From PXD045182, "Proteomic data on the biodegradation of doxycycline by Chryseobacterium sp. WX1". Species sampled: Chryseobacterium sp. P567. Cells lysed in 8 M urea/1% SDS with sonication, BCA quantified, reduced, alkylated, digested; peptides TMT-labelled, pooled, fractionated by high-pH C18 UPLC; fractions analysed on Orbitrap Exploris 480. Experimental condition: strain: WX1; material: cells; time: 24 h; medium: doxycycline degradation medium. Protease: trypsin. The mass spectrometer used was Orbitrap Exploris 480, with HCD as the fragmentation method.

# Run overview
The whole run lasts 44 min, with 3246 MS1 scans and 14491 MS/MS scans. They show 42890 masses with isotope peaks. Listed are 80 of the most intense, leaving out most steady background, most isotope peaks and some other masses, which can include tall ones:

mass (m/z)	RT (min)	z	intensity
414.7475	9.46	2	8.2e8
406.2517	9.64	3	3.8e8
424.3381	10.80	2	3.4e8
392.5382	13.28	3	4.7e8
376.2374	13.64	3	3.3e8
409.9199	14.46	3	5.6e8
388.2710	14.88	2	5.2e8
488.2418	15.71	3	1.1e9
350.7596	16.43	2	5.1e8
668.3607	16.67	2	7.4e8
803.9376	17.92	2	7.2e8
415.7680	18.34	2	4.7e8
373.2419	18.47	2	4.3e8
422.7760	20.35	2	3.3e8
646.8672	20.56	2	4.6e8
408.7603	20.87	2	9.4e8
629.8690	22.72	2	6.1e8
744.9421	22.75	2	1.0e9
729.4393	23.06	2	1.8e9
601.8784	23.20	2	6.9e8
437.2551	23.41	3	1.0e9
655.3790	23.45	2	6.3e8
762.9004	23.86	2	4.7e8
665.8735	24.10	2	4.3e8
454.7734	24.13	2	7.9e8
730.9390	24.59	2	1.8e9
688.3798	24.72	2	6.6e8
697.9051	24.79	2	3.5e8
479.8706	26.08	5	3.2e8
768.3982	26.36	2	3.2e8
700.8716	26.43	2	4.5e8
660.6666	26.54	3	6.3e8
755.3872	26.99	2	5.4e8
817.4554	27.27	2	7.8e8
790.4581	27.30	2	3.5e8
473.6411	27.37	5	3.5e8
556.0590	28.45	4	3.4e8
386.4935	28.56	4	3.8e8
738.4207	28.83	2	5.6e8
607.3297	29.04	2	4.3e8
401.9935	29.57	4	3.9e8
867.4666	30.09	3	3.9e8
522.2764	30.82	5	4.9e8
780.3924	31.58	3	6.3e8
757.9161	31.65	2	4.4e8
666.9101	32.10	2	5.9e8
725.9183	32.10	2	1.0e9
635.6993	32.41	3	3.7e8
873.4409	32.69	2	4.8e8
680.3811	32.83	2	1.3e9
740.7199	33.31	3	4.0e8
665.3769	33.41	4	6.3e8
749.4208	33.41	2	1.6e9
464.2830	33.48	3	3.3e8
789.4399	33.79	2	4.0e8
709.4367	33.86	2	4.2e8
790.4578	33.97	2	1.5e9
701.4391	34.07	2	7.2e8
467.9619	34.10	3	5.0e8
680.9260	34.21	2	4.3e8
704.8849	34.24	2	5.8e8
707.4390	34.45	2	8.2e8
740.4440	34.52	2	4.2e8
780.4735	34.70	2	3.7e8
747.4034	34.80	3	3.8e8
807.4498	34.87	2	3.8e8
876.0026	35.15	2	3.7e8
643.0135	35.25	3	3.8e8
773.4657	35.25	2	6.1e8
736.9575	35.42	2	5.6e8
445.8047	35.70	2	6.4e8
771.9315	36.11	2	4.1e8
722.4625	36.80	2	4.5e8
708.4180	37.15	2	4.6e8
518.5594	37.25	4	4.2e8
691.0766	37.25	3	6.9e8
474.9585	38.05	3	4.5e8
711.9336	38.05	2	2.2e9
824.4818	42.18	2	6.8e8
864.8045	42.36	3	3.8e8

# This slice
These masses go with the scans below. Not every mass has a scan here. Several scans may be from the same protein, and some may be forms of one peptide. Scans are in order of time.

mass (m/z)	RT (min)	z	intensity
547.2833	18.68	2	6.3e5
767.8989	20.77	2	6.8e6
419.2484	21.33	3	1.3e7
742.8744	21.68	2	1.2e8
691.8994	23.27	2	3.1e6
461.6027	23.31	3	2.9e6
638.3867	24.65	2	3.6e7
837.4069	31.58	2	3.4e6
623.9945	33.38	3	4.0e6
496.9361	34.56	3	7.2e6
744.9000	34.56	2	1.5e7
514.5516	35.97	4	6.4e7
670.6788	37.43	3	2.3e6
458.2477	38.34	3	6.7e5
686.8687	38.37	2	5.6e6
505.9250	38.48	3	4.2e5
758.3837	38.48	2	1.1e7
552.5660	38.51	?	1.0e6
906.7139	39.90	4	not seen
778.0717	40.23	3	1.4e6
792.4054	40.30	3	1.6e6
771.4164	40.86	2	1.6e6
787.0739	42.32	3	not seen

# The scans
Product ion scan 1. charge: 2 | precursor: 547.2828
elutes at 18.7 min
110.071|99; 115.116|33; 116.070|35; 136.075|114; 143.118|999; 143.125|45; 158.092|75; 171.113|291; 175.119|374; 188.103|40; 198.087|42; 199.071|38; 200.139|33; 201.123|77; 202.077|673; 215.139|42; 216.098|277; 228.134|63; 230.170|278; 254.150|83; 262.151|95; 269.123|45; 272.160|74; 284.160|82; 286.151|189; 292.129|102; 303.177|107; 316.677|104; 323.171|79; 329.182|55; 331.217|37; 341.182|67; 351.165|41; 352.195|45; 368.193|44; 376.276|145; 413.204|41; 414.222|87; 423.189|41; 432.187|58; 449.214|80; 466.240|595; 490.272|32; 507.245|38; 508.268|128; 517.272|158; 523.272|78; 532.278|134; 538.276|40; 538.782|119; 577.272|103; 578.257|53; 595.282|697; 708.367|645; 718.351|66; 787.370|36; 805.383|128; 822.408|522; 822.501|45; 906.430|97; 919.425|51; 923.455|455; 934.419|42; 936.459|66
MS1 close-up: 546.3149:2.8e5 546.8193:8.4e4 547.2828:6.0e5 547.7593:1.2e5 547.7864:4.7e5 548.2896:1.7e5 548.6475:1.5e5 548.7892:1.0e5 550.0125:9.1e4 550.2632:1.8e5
Matches:
1. GLTNLEYQR	65%
2. GITNLEYQR	30%
Mass alone cannot separate the I and L versions.
Source protein: TonB-dependent receptor (EU348_13165, A0A411DP26, Chryseobacterium indologenes)
What each peak is (best match): imm Y (136.075); a2 (143.118); y1-NH3 (158.092); b2 (171.113); y1 (175.119); int TN-CO (188.103); int TN-H2O (198.087); int NL-CO (200.139); int LT (215.139); int TN (216.098); int NL (228.134); b3-H2O (254.150); b3 (272.160); y2-NH3 (286.151); int YQ (292.129); y2 (303.177); int LTN (329.182); b4-H2O (368.193); y3-NH3 (449.214); y3 (466.240); prec-H2O²⁺ (538.276); y4-H2O (577.272); y4-NH3 (578.257); y4 (595.282); y5 (708.367); y6-NH3 (805.383); y6 (822.408); y7-NH3 (906.430); y7 (923.455)

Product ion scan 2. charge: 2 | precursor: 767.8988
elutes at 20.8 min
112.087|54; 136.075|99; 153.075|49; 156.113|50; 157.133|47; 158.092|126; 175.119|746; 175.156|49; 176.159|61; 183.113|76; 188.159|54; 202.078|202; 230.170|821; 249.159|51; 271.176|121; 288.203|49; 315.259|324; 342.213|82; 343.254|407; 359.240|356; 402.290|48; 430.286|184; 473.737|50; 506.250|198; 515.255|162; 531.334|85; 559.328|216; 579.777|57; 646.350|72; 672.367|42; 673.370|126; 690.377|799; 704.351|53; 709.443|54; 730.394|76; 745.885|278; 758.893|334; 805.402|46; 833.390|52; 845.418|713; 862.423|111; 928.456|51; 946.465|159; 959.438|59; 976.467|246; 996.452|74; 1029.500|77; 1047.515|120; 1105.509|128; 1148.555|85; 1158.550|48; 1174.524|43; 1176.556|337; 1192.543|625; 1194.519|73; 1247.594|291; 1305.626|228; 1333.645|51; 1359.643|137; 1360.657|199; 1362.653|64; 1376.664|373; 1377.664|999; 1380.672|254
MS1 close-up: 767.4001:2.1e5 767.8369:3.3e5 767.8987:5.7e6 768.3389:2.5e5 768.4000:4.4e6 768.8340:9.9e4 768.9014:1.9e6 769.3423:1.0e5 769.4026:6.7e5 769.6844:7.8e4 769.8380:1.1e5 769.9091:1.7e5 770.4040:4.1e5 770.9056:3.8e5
Matches:
1. (tmt)-LSENGDTTEALR	99%
Source protein: NAD(P)/FAD-dependent oxidoreductase (EU348_12960, A0A411DNY6, Chryseobacterium indologenes)
What each peak is: imm R-NH3 (112.087); y1-NH3 (158.092); y1 (175.119); cleaved tag (230.170); y2-NH3 (271.176); y2 (288.203); a1 (315.259); y3-NH3 (342.213); b1 (343.254); y3 (359.240); a2 (402.290); b2 (430.286); a3 (531.334); b3 (559.328); y6-H2O (672.367); b4 (673.370); y6 (690.377); b5 (730.394); prec-H2O²⁺ (758.893); y7 (805.402); b6 (845.418); y8 (862.423); b7-H2O (928.456); b7 (946.465); y9-NH3 (959.438); y9 (976.467); b8-H2O (1029.500); b8 (1047.515); y10 (1105.509); a9 (1148.555); b9-H2O (1158.550); y11-H2O (1174.524); b9 (1176.556); y11 (1192.543); b10 (1247.594)

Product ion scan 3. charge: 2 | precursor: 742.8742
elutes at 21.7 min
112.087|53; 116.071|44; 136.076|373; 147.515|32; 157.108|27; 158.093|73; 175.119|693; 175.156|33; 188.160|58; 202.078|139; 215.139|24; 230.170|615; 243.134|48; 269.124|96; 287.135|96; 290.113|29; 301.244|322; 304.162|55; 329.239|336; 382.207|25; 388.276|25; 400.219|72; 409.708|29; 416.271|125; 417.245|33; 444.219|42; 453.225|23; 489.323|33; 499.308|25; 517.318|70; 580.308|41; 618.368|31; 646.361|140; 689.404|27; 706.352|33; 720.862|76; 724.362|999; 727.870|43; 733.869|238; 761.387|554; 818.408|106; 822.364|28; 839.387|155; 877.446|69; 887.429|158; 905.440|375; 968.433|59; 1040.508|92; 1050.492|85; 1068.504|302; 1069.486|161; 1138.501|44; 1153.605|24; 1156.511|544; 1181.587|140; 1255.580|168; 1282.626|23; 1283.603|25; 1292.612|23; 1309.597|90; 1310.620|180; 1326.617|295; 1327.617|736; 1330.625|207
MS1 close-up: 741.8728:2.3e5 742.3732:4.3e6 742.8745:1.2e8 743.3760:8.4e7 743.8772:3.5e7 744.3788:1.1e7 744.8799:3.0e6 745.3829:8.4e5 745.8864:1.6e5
Matches:
1. (tmt)-VSTEDGSYLER	99%
Source protein: Elongation factor P (efp, A0A411DJN7, Chryseobacterium indologenes)
What each peak is: imm R-NH3 (112.087); imm Y (136.076); y1-H2O (157.108); y1-NH3 (158.093); y1 (175.119); int LE-CO (215.139); cleaved tag (230.170); int LE (243.134); y2-NH3 (287.135); a1 (301.244); y2 (304.162); b1 (329.239); a2 (388.276); y3-NH3 (400.219); b2 (416.271); y3 (417.245); a3 (489.323); b3-H2O (499.308); b3 (517.318); y4 (580.308); a4 (618.368); b4 (646.361); y6-H2O (706.352); y6 (724.362); prec-H2O²⁺ (733.869); b5 (761.387); b6 (818.408); y7-NH3 (822.364); y7 (839.387); a7 (877.446); b7-H2O (887.429); b7 (905.440); y8 (968.433); a8 (1040.508); b8-H2O (1050.492); b8 (1068.504); y9 (1069.486); y10-H2O (1138.501); y10 (1156.511); b9 (1181.587); b10-H2O (1292.612); b10 (1310.620)

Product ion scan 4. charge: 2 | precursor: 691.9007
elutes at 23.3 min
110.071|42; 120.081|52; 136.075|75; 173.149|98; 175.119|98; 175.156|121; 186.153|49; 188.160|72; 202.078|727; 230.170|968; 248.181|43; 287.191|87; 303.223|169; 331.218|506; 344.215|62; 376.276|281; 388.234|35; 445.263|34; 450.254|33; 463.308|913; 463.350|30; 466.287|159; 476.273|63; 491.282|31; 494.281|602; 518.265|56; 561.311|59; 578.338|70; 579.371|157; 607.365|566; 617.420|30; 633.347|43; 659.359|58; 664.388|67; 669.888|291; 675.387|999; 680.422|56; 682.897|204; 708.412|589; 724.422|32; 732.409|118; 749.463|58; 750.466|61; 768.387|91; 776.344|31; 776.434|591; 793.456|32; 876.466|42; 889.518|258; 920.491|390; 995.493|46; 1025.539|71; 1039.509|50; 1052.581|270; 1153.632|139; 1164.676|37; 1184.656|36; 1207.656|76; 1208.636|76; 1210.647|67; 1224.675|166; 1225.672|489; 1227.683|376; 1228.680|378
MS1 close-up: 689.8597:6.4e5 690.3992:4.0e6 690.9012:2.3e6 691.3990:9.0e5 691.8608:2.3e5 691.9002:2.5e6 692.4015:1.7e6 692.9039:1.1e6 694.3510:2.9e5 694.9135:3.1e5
Matches:
1. (tmt)-TYITPDSK(tmt)	99%
Source protein: YaiO family outer membrane beta-barrel protein (yaiO, A0A411DL75, Chryseobacterium indologenes)
What each peak is: imm Y (136.075); cleaved tag (230.170); a1 (303.223); b1 (331.218); y1 (376.276); y6²⁺ (445.263); y2 (463.308); a2 (466.287); b2-H2O (476.273); b2 (494.281); y3-NH3 (561.311); y3 (578.338); a3 (579.371); b3 (607.365); y4 (675.387); a4 (680.422); prec-H2O²⁺ (682.897); b4 (708.412); y5 (776.434); y6 (889.518); b6 (920.491); y7 (1052.581)

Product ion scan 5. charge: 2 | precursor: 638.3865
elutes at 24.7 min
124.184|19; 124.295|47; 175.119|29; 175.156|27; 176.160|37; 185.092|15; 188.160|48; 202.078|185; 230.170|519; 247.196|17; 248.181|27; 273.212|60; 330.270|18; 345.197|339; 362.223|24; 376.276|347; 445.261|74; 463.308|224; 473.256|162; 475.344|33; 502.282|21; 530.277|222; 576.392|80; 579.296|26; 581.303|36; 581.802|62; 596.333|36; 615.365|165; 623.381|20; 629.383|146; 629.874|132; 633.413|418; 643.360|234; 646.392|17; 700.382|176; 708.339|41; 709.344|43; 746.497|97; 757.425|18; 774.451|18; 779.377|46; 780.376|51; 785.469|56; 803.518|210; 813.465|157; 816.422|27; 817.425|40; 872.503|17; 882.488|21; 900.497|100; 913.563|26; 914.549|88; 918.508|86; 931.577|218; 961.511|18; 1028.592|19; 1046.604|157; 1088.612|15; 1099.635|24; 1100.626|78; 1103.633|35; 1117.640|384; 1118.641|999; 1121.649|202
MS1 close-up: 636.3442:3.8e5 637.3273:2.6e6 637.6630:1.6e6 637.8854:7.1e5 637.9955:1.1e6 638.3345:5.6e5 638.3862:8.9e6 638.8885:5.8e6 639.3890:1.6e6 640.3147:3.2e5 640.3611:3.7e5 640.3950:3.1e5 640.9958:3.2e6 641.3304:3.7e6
Matches:
1. (tmt)-DQGIGLSK(tmt)	99%
Source protein: Nucleoid-associated protein (EG352_09935, A0AAD1DUQ1, Chryseobacterium indologenes)
What each peak is: cleaved tag (230.170); b1 (345.197); y1 (376.276); a2 (445.261); y2 (463.308); b2 (473.256); a3 (502.282); b3 (530.277); y3 (576.392); a4 (615.365); prec-H2O²⁺ (629.383); prec-NH3²⁺ (629.874); y4 (633.413); b4 (643.360); b5 (700.382); y5 (746.497); a6 (785.469); y6 (803.518); b6 (813.465); a7 (872.503); b7-H2O (882.488); b7 (900.497); y7-H2O (913.563); y7-NH3 (914.549); y7 (931.577)

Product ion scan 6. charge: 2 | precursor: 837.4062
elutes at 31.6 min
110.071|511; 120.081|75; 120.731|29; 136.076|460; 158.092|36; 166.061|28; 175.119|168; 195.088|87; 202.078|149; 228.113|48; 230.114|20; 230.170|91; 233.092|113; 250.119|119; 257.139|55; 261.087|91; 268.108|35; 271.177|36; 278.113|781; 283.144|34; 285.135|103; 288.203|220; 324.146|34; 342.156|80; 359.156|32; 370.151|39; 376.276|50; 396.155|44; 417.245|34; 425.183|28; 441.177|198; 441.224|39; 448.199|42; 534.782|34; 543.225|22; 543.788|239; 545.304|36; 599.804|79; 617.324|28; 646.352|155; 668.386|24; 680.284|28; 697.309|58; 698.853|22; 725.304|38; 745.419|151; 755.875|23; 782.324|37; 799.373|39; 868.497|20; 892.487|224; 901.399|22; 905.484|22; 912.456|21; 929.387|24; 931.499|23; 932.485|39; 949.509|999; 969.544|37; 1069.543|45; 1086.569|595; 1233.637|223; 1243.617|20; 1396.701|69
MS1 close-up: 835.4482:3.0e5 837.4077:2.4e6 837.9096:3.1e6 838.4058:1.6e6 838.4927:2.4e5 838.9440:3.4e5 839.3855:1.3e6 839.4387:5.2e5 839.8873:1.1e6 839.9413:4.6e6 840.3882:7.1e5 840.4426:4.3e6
Matches:
1. YNYFHGFVTQELR	99%
Source protein: TetR/AcrR family transcriptional regulator (EG352_14060, A0A1Z3W6F7, Chryseobacterium indologenes)
What each peak is: imm H (110.071); imm F (120.081); imm Y (136.076); y1-NH3 (158.092); y1 (175.119); int HG (195.088); int TQ (230.114); a2 (250.119); int FH-CO (257.139); b2-NH3 (261.087); y2-NH3 (271.177); b2 (278.113); int FH (285.135); y2 (288.203); int FHG (342.156); int TQE (359.156); y3 (417.245); int NYF (425.183); b3 (441.177); int HGFV (441.224); int YFH (448.199); y9-H2O²⁺ (534.782); y9²⁺ (543.788); y4 (545.304); y10²⁺ (617.324); y5 (646.352); a5 (697.309); y11²⁺ (698.853); b5 (725.304); y6 (745.419); y12²⁺ (755.875); b6 (782.324); y7 (892.487); a7 (901.399); b7 (929.387); y8-H2O (931.499); y8-NH3 (932.485); y8 (949.509); y9-NH3 (1069.543); y9 (1086.569); y10 (1233.637); y11 (1396.701)

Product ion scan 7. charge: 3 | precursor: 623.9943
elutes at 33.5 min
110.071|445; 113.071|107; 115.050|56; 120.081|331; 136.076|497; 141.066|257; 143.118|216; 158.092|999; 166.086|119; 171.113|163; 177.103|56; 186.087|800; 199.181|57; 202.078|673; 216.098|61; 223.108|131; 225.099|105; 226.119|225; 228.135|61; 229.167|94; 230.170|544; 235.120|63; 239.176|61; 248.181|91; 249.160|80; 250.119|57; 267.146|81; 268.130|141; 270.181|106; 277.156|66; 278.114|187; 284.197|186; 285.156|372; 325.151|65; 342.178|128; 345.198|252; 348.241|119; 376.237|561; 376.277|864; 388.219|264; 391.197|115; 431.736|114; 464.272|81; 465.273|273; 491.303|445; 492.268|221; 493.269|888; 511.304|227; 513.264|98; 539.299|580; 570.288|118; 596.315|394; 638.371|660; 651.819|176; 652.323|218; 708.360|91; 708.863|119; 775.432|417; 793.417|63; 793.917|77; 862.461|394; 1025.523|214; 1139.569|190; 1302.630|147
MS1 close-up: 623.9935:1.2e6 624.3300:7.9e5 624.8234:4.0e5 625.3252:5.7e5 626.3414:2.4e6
Matches:
1. NAVGIIYNYSHFDK(tmt)	99%
Source protein: YaiO family outer membrane beta-barrel protein (yaiO, A0A411DL75, Chryseobacterium indologenes)
What each peak is: imm H (110.071); imm F (120.081); imm Y (136.076); int AV-CO (143.118); a2 (158.092); int AV (171.113); b2 (186.087); int SH (225.099); int AVG (228.135); cleaved tag (230.170); int IY-CO (249.160); int YN-CO (250.119); b3-H2O (267.146); b3-NH3 (268.130); int VGI (270.181); int IY (277.156); int YN (278.114); int GII (284.197); b3 (285.156); b4-NH3 (325.151); b4 (342.178); y1 (376.277); y4²⁺ (388.219); int IYN (391.197); y5²⁺ (431.736); y2 (491.303); y6²⁺ (513.264); y7²⁺ (570.288); y3 (638.371); y8²⁺ (651.819); y8²⁺ 13C (652.323); y9²⁺ (708.360); y9²⁺ 13C (708.863); y4 (775.432); y11²⁺ (793.417); y11²⁺ 13C (793.917); y5 (862.461); y6 (1025.523); y7 (1139.569); y8 (1302.630)

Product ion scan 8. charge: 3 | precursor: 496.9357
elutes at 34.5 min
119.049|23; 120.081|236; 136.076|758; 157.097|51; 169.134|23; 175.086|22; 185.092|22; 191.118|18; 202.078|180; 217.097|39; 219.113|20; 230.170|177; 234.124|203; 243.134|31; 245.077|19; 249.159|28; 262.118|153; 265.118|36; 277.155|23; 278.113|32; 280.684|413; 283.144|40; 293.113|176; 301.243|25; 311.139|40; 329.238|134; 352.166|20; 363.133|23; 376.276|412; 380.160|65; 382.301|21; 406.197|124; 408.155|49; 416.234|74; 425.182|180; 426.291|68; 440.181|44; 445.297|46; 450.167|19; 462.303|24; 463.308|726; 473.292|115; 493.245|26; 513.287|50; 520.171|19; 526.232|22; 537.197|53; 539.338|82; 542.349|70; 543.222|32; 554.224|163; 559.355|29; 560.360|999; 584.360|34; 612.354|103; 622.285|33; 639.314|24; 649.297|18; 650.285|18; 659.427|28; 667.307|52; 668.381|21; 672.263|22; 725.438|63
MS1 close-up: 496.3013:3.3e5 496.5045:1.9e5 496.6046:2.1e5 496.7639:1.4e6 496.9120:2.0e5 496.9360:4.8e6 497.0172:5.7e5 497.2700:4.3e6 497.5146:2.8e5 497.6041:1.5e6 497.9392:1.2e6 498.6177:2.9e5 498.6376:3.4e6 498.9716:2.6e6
Matches:
1. NFYELYVPSK(tmt)	99%
Source protein: TetR/AcrR family transcriptional regulator (EG352_14060, A0A1Z3W6F7, Chryseobacterium indologenes)
What each peak is: imm F (120.081); imm Y (136.076); int PS-CO (157.097); int PS (185.092); cleaved tag (230.170); a2 (234.124); int EL (243.134); int LY-CO (249.159); b2 (262.118); int YE-CO (265.118); int LY (277.155); y3²⁺ (280.684); int FY-CO (283.144); int YE (293.113); int FY (311.139); y1 (376.276); int YEL (406.197); b3-NH3 (408.155); b3 (425.182); int FYE (440.181); y2-H2O (445.297); y2 (463.308); a4 (526.232); b4-NH3 (537.197); y3-H2O (542.349); b4 (554.224); y3 (560.360); a5 (639.314); b5-H2O (649.297); b5-NH3 (650.285); y4 (659.427); b5 (667.307)

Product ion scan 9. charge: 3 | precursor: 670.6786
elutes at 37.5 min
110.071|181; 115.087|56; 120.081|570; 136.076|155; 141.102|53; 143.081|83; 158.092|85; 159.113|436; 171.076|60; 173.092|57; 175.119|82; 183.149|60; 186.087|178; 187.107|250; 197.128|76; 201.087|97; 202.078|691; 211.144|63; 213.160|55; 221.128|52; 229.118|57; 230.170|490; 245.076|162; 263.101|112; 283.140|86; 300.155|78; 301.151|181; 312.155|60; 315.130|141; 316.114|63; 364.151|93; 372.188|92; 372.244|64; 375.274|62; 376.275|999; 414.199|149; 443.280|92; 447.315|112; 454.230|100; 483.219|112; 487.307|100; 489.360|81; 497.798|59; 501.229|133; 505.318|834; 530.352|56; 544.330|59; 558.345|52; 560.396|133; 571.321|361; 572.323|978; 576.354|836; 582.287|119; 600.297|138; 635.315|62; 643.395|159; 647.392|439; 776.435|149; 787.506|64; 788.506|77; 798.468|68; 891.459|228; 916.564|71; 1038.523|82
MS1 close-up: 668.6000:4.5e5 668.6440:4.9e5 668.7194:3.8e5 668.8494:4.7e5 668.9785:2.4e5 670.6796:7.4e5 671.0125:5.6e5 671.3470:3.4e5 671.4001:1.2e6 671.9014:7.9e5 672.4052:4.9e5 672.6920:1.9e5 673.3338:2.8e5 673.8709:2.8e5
Matches:
1. SVNAEVIASTFDEAAEK(tmt)	99%
Source protein: Transcription termination factor Rho (rho, A0A0N1KSG1, Chryseobacterium indologenes)
What each peak is: int AA-CO (115.087); imm F (120.081); int AA (143.081); int NA-CO (158.092); a2 (159.113); int AE-CO (173.092); int NA (186.087); b2 (187.107); int AE (201.087); int VI (213.160); int EV (229.118); cleaved tag (230.170); int DE (245.076); int FD (263.101); b3-H2O (283.140); int AEV (300.155); b3 (301.151); int NAE (315.130); int DEA (316.114); int TFD (364.151); b4 (372.188); y1 (376.275); int VNAE (414.199); b5-H2O (483.219); y2-H2O (487.307); b5 (501.229); y2 (505.318); y3-H2O (558.345); y3 (576.354); b6-H2O (582.287); b6 (600.297); y4 (647.392); y5 (776.435); y6 (891.459); y7 (1038.523)

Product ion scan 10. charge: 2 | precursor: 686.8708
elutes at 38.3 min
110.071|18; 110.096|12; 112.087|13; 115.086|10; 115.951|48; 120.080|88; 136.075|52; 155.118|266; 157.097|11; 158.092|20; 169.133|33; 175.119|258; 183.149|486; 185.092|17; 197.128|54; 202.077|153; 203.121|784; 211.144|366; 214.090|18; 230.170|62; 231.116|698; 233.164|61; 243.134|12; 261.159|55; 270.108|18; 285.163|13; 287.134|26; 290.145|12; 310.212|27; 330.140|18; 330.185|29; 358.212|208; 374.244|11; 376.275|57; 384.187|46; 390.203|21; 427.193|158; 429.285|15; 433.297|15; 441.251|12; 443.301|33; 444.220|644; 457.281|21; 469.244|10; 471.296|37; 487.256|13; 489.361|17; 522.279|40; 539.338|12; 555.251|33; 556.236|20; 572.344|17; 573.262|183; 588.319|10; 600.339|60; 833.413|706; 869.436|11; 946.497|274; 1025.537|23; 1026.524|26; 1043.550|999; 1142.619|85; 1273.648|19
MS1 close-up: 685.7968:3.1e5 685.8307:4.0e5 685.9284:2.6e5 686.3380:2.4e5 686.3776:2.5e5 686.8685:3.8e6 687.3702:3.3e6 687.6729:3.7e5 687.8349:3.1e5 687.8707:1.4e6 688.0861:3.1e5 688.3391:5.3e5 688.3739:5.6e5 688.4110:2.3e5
Matches:
1. VMVPLFIEPGDR	99%
Source protein: Elongation factor P (efp, A0A411DJN7, Chryseobacterium indologenes)
What each peak is: imm R-NH3 (112.087); imm F (120.080); y1-NH3 (158.092); int VP-CO (169.133); y1 (175.119); int PL-CO (183.149); int VP (197.128); a2 (203.121); int PL (211.144); b2 (231.116); int LF-CO (233.164); int IE (243.134); int LF (261.159); int PGD (270.108); y2 (290.145); int VPL (310.212); y3-NH3 (330.140); b3 (330.185); int PLF (358.212); int LFI (374.244); int FIE (390.203); y4-NH3 (427.193); int MVPL (441.251); y4 (444.220); int VPLF (457.281); int PLFI (471.296); int FIEP (487.256); y9²⁺ (522.279); y5-H2O (555.251); y5-NH3 (556.236); y5 (573.262); int PLFIE (600.339); y7 (833.413); y8 (946.497); y9-H2O (1025.537); y9-NH3 (1026.524); y9 (1043.550); y10 (1142.619); y11 (1273.648)

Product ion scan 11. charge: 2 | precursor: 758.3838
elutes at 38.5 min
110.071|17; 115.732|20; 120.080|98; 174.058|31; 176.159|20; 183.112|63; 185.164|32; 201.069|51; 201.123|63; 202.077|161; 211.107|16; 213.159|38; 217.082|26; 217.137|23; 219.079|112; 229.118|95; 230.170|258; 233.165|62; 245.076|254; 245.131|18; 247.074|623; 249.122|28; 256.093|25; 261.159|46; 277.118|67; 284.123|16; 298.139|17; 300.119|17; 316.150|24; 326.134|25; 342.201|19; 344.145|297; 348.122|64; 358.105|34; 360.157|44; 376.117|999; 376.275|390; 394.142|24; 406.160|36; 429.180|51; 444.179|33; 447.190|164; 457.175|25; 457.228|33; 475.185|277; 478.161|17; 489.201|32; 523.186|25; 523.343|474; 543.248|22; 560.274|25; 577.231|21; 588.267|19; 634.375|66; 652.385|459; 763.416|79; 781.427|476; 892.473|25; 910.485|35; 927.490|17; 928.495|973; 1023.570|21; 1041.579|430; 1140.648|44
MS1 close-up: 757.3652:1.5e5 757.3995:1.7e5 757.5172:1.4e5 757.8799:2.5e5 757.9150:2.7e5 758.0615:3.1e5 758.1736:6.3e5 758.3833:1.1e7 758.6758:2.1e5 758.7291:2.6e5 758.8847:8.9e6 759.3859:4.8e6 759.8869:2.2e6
Matches:
1. MDEVIFEEFK(tmt)	99%
Source protein: Transcription termination factor Rho (rho, A0A0N1KSG1, Chryseobacterium indologenes)
What each peak is: imm F (120.080); int VI-CO (185.164); int EV-CO (201.123); int EV-H2O (211.107); int VI (213.159); int DE-CO (217.082); a2 (219.079); int EV (229.118); cleaved tag (230.170); int IF-CO (233.165); int DE (245.076); b2 (247.074); int FE-CO (249.122); int IF (261.159); int FE (277.118); int DEV-H2O (326.134); int EVI (342.201); int DEV (344.145); a3 (348.122); b3-H2O (358.105); b3 (376.117); y1 (376.275); int FEE (406.160); a4 (447.190); b4-H2O (457.175); int DEVI (457.228); b4 (475.185); y2 (523.343); a5 (560.274); b5 (588.267); y3-H2O (634.375); y3 (652.385); y4-H2O (763.416); y4 (781.427); y5-H2O (910.485); y5 (928.495); y6-H2O (1023.570); y6 (1041.579); y7 (1140.648)

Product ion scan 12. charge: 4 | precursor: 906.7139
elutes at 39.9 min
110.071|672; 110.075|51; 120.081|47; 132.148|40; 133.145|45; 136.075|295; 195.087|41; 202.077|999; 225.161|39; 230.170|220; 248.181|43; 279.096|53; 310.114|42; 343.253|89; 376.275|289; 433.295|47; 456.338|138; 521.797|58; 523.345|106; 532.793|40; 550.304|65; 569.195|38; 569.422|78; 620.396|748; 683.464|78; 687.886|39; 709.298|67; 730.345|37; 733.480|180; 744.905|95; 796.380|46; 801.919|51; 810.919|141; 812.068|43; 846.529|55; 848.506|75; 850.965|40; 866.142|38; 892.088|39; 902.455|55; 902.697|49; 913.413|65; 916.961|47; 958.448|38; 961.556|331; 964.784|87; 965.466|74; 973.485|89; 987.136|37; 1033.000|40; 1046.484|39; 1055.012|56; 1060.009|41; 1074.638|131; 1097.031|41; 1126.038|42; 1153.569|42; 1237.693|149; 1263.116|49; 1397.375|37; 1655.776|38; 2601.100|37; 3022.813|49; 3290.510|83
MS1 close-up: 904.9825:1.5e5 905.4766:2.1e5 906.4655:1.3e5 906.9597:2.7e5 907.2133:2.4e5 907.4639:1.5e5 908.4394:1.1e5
Matches:
1. (tmt)-LLLNYDIYHNNNDNYTLSDGHGDLPFK(tmt)	99%
Source protein: TonB-dependent receptor (EU348_13165, A0A411DP26, Chryseobacterium indologenes)
What each peak is: imm H (110.071); imm F (120.081); imm Y (136.075); int GH (195.087); cleaved tag (230.170); int YD (279.096); int DGH (310.114); b1 (343.253); y1 (376.275); b2 (456.338); y7²⁺ (521.797); y2 (523.345); y8²⁺ (550.304); b3 (569.422); y3 (620.396); b4 (683.464); b9²⁺ (687.886); y4 (733.480); b10²⁺ (744.905); y19³⁺ (796.380); b11²⁺ (801.919); b5 (846.529); y5 (848.506); prec-NH3⁴⁺ (902.455); b6 (961.556); b14²⁺ (973.485); b15²⁺ (1055.012); y17-NH3²⁺ (1060.009); b7 (1074.638); b16-NH3²⁺ (1097.031); b17-NH3²⁺ (1153.569); b8 (1237.693); b19²⁺ (1263.116)

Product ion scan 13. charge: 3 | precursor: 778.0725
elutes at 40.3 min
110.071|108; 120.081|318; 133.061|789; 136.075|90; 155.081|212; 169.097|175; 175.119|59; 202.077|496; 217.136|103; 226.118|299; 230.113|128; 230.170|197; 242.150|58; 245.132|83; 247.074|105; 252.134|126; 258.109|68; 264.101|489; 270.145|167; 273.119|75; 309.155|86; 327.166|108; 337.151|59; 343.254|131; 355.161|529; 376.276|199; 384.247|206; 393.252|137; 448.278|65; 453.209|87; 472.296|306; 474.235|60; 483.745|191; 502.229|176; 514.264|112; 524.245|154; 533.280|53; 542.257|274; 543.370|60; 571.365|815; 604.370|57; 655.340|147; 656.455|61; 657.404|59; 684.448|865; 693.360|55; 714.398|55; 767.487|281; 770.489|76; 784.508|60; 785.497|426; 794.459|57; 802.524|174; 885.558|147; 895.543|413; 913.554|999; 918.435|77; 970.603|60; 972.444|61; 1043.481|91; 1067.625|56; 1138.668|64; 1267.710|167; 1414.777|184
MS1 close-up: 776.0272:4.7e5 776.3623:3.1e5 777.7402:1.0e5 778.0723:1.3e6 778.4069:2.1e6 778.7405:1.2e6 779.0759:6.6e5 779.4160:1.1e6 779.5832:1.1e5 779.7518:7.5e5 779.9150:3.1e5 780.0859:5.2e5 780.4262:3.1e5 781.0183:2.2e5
Matches:
1. (tmt)-IEVITQPGAEFPATSGGAIMN	99%
Source protein: TonB-dependent receptor (EU348_13165, A0A411DP26, Chryseobacterium indologenes)
What each peak is: imm F (120.081); y1 (133.061); int PG (155.081); int PA (169.097); int IM-CO (217.136); int QP (226.118); int TQ (230.113); cleaved tag (230.170); int GAI (242.150); int IM (245.132); y2-NH3 (247.074); int PAT-H2O (252.134); int GAE (258.109); y2 (264.101); int PAT (270.145); int SGGA (273.119); int TQP-H2O (309.155); int TQP (327.166); b1 (343.254); int PGAE (355.161); b2 (472.296); int PGAEF (502.229); a3 (543.370); b3 (571.365); a4 (656.455); b4 (684.448); b5-H2O (767.487); b5 (785.497); a6 (885.558); b6-H2O (895.543); b6 (913.554); y10 (918.435); b8 (1067.625); b9 (1138.668); b10 (1267.710); b11 (1414.777)

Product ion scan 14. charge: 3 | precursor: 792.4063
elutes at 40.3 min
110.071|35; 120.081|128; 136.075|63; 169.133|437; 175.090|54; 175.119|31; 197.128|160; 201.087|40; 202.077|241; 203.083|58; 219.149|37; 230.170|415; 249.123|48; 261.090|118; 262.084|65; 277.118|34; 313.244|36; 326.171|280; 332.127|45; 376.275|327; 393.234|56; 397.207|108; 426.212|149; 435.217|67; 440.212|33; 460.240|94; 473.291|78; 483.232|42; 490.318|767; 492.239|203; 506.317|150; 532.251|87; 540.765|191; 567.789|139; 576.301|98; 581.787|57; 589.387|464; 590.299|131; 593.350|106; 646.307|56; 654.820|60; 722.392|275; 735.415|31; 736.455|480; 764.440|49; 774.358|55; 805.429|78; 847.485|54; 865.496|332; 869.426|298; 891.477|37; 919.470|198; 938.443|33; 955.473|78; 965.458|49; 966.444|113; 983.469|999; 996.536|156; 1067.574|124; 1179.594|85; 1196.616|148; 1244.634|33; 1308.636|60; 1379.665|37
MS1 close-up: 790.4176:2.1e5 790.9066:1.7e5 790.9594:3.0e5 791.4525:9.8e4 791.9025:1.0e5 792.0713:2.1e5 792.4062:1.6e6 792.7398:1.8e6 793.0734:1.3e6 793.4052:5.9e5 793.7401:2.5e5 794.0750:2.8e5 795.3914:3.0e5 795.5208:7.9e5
Matches:
1. (tmt)-YLSEM(ox)NPVEAMEFVNK(tmt)	99%
Source protein: Transcription termination factor Rho (rho, A0A0N1KSG1, Chryseobacterium indologenes)
What each peak is: imm F (120.081); imm Y (136.075); int PV-CO (169.133); int AM-CO (175.090); int PV (197.128); int EA (201.087); int AM (203.083); cleaved tag (230.170); int EF-CO (249.123); int ME (261.090); int M(ox)N (262.084); int EF (277.118); int PVE (326.171); int EAM (332.127); y1 (376.275); b1 (393.234); int PVEA (397.207); int NPVE (440.212); y2-NH3 (473.291); y2 (490.318); b2 (506.317); y3 (589.387); y8-NH3²⁺ (590.299); b3 (593.350); b4 (722.392); y4 (736.455); b5-CH4SO (805.429); y5-H2O (847.485); y5 (865.496); b5 (869.426); b6-CH4SO (919.470); a6 (955.473); b6-H2O (965.458); b6-NH3 (966.444); b6 (983.469); y6 (996.536); y7 (1067.574); b8 (1179.594); y8 (1196.616); b9-CH4SO (1244.634); b9 (1308.636); b10 (1379.665)

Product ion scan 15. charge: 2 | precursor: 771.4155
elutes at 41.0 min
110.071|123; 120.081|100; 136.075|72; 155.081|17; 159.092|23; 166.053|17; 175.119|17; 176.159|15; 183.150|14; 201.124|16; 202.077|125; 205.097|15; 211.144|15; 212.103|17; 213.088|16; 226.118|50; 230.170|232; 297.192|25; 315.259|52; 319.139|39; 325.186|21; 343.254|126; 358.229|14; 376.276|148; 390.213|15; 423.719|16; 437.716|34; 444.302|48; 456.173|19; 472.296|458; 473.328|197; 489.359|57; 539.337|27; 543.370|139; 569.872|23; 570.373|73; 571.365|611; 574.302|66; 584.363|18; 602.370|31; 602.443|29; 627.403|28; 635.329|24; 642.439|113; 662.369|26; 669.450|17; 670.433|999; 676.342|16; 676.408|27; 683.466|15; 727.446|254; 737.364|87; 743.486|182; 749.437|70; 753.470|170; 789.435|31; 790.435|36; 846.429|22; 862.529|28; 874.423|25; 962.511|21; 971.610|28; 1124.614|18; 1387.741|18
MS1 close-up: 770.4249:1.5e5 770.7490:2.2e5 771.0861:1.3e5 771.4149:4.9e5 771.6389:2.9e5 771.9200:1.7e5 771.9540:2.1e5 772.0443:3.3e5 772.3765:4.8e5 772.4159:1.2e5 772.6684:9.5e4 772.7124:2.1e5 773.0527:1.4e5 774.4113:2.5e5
Matches:
1. FGNVDFLFEPK(tmt)	90%
Source protein: NAD(P)/FAD-dependent oxidoreductase (EU348_12960, A0A411DNY6, Chryseobacterium indologenes)
What each peak is: imm F (120.081); b2 (205.097); cleaved tag (230.170); b3 (319.139); y1 (376.276); y2 (473.328); y3-H2O (584.363); y3 (602.370); y4 (749.437); y5 (862.529); y7 (1124.614)

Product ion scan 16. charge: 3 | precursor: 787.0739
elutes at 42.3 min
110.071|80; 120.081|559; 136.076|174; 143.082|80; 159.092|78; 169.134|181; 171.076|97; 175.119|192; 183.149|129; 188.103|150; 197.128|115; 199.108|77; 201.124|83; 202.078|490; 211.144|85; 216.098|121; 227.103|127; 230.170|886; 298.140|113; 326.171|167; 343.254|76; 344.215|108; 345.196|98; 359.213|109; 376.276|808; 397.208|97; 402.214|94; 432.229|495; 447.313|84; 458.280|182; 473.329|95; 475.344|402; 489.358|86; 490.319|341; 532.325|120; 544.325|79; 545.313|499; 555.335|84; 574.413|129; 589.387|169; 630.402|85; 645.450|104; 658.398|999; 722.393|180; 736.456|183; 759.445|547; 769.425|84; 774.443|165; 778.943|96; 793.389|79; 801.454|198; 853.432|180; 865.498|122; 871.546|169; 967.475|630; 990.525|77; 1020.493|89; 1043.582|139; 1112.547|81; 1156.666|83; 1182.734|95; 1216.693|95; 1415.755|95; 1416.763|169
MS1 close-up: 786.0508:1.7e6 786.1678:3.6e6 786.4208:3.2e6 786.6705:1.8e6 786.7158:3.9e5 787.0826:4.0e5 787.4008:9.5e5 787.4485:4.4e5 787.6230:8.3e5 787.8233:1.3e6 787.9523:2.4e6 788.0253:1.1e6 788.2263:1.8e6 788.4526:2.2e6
Compared with scan 14, this peptide measures about 16.00 Da lighter. Shared peaks include that scan's b4, y1, y2, y3, y4 and y5. Shifted by that mass: scan 14's b5 to 853.432, b6 to 967.475.
Matches:
1. (tmt)-YLSEMNPVEAMEFVNK(tmt)	99%
Source protein: Transcription termination factor Rho (rho, A0A0N1KSG1, Chryseobacterium indologenes)
What each peak is: imm F (120.081); imm Y (136.076); cleaved tag (230.170); int PVE (326.171); y1 (376.276); int PVEA (397.208); y2 (490.319); y3 (589.387); b4 (722.393); y4 (736.456); b5 (853.432); y5 (865.498); b6 (967.475)

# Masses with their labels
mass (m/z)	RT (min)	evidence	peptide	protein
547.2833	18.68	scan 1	GLTNLEYQR (I or L uncertain)	TonB-dependent receptor (A0A411DP26)
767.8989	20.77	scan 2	(tmt)-LSENGDTTEALR	NAD(P)/FAD-dependent oxidoreductase (A0A411DNY6)
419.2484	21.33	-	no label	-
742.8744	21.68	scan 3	(tmt)-VSTEDGSYLER	efp
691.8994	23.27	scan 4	(tmt)-TYITPDSK(tmt)	yaiO
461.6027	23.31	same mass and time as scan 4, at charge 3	(tmt)-TYITPDSK(tmt)	yaiO
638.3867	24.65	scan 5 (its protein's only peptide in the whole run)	(tmt)-DQGIGLSK(tmt)	Nucleoid-associated protein (A0AAD1DUQ1) (rests on one peptide)
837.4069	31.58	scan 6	YNYFHGFVTQELR	TetR/AcrR family transcriptional regulator (A0A1Z3W6F7)
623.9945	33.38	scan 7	NAVGIIYNYSHFDK(tmt)	yaiO
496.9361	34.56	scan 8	NFYELYVPSK(tmt)	TetR/AcrR family transcriptional regulator (A0A1Z3W6F7)
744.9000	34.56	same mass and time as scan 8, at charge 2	NFYELYVPSK(tmt)	TetR/AcrR family transcriptional regulator (A0A1Z3W6F7)
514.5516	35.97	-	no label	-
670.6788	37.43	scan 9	SVNAEVIASTFDEAAEK(tmt)	rho
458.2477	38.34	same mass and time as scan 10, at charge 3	VMVPLFIEPGDR	efp
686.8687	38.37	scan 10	VMVPLFIEPGDR	efp
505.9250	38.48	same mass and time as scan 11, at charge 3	MDEVIFEEFK(tmt)	rho
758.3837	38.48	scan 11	MDEVIFEEFK(tmt)	rho
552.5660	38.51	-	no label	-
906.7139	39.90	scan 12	(tmt)-LLLNYDIYHNNNDNYTLSDGHGDLPFK(tmt)	TonB-dependent receptor (A0A411DP26)
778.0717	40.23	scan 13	(tmt)-IEVITQPGAEFPATSGGAIMN	TonB-dependent receptor (A0A411DP26)
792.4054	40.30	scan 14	(tmt)-YLSEM(ox)NPVEAMEFVNK(tmt)	rho
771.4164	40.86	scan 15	FGNVDFLFEPK(tmt)	NAD(P)/FAD-dependent oxidoreductase (A0A411DNY6)
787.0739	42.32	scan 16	(tmt)-YLSEMNPVEAMEFVNK(tmt)	rho

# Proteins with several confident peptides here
- Scans 1, 12 and 13: 3 peptides of TonB-dependent receptor (EU348_13165, A0A411DP26, Chryseobacterium indologenes). These scans cover residues 120-140, 233-259 and 387-395 of its 741 residues.
- Scans 2 and 15: 2 peptides of NAD(P)/FAD-dependent oxidoreductase (EU348_12960, A0A411DNY6, Chryseobacterium indologenes). These scans cover residues 239-250 and 263-273 of its 418 residues.
- Scans 3 and 10: 2 peptides of Elongation factor P (efp, A0A411DJN7, Chryseobacterium indologenes). These scans cover residues 161-172 and 175-185 of its 188 residues.
- Scans 4 and 7: 2 peptides of YaiO family outer membrane beta-barrel protein (yaiO, A0A411DL75, Chryseobacterium indologenes). These scans cover residues 178-191 and 309-316 of its 411 residues.
- Scans 6 and 8: 2 peptides of TetR/AcrR family transcriptional regulator (EG352_14060, A0A1Z3W6F7, Chryseobacterium indologenes). These scans cover residues 100-112 and 170-179 of its 209 residues.
- Scans 9, 11, 14 and 16: 3 peptides of Transcription termination factor Rho (rho, A0A0N1KSG1, Chryseobacterium indologenes). These scans cover residues 409-425, 514-523 and 573-588 of its 605 residues.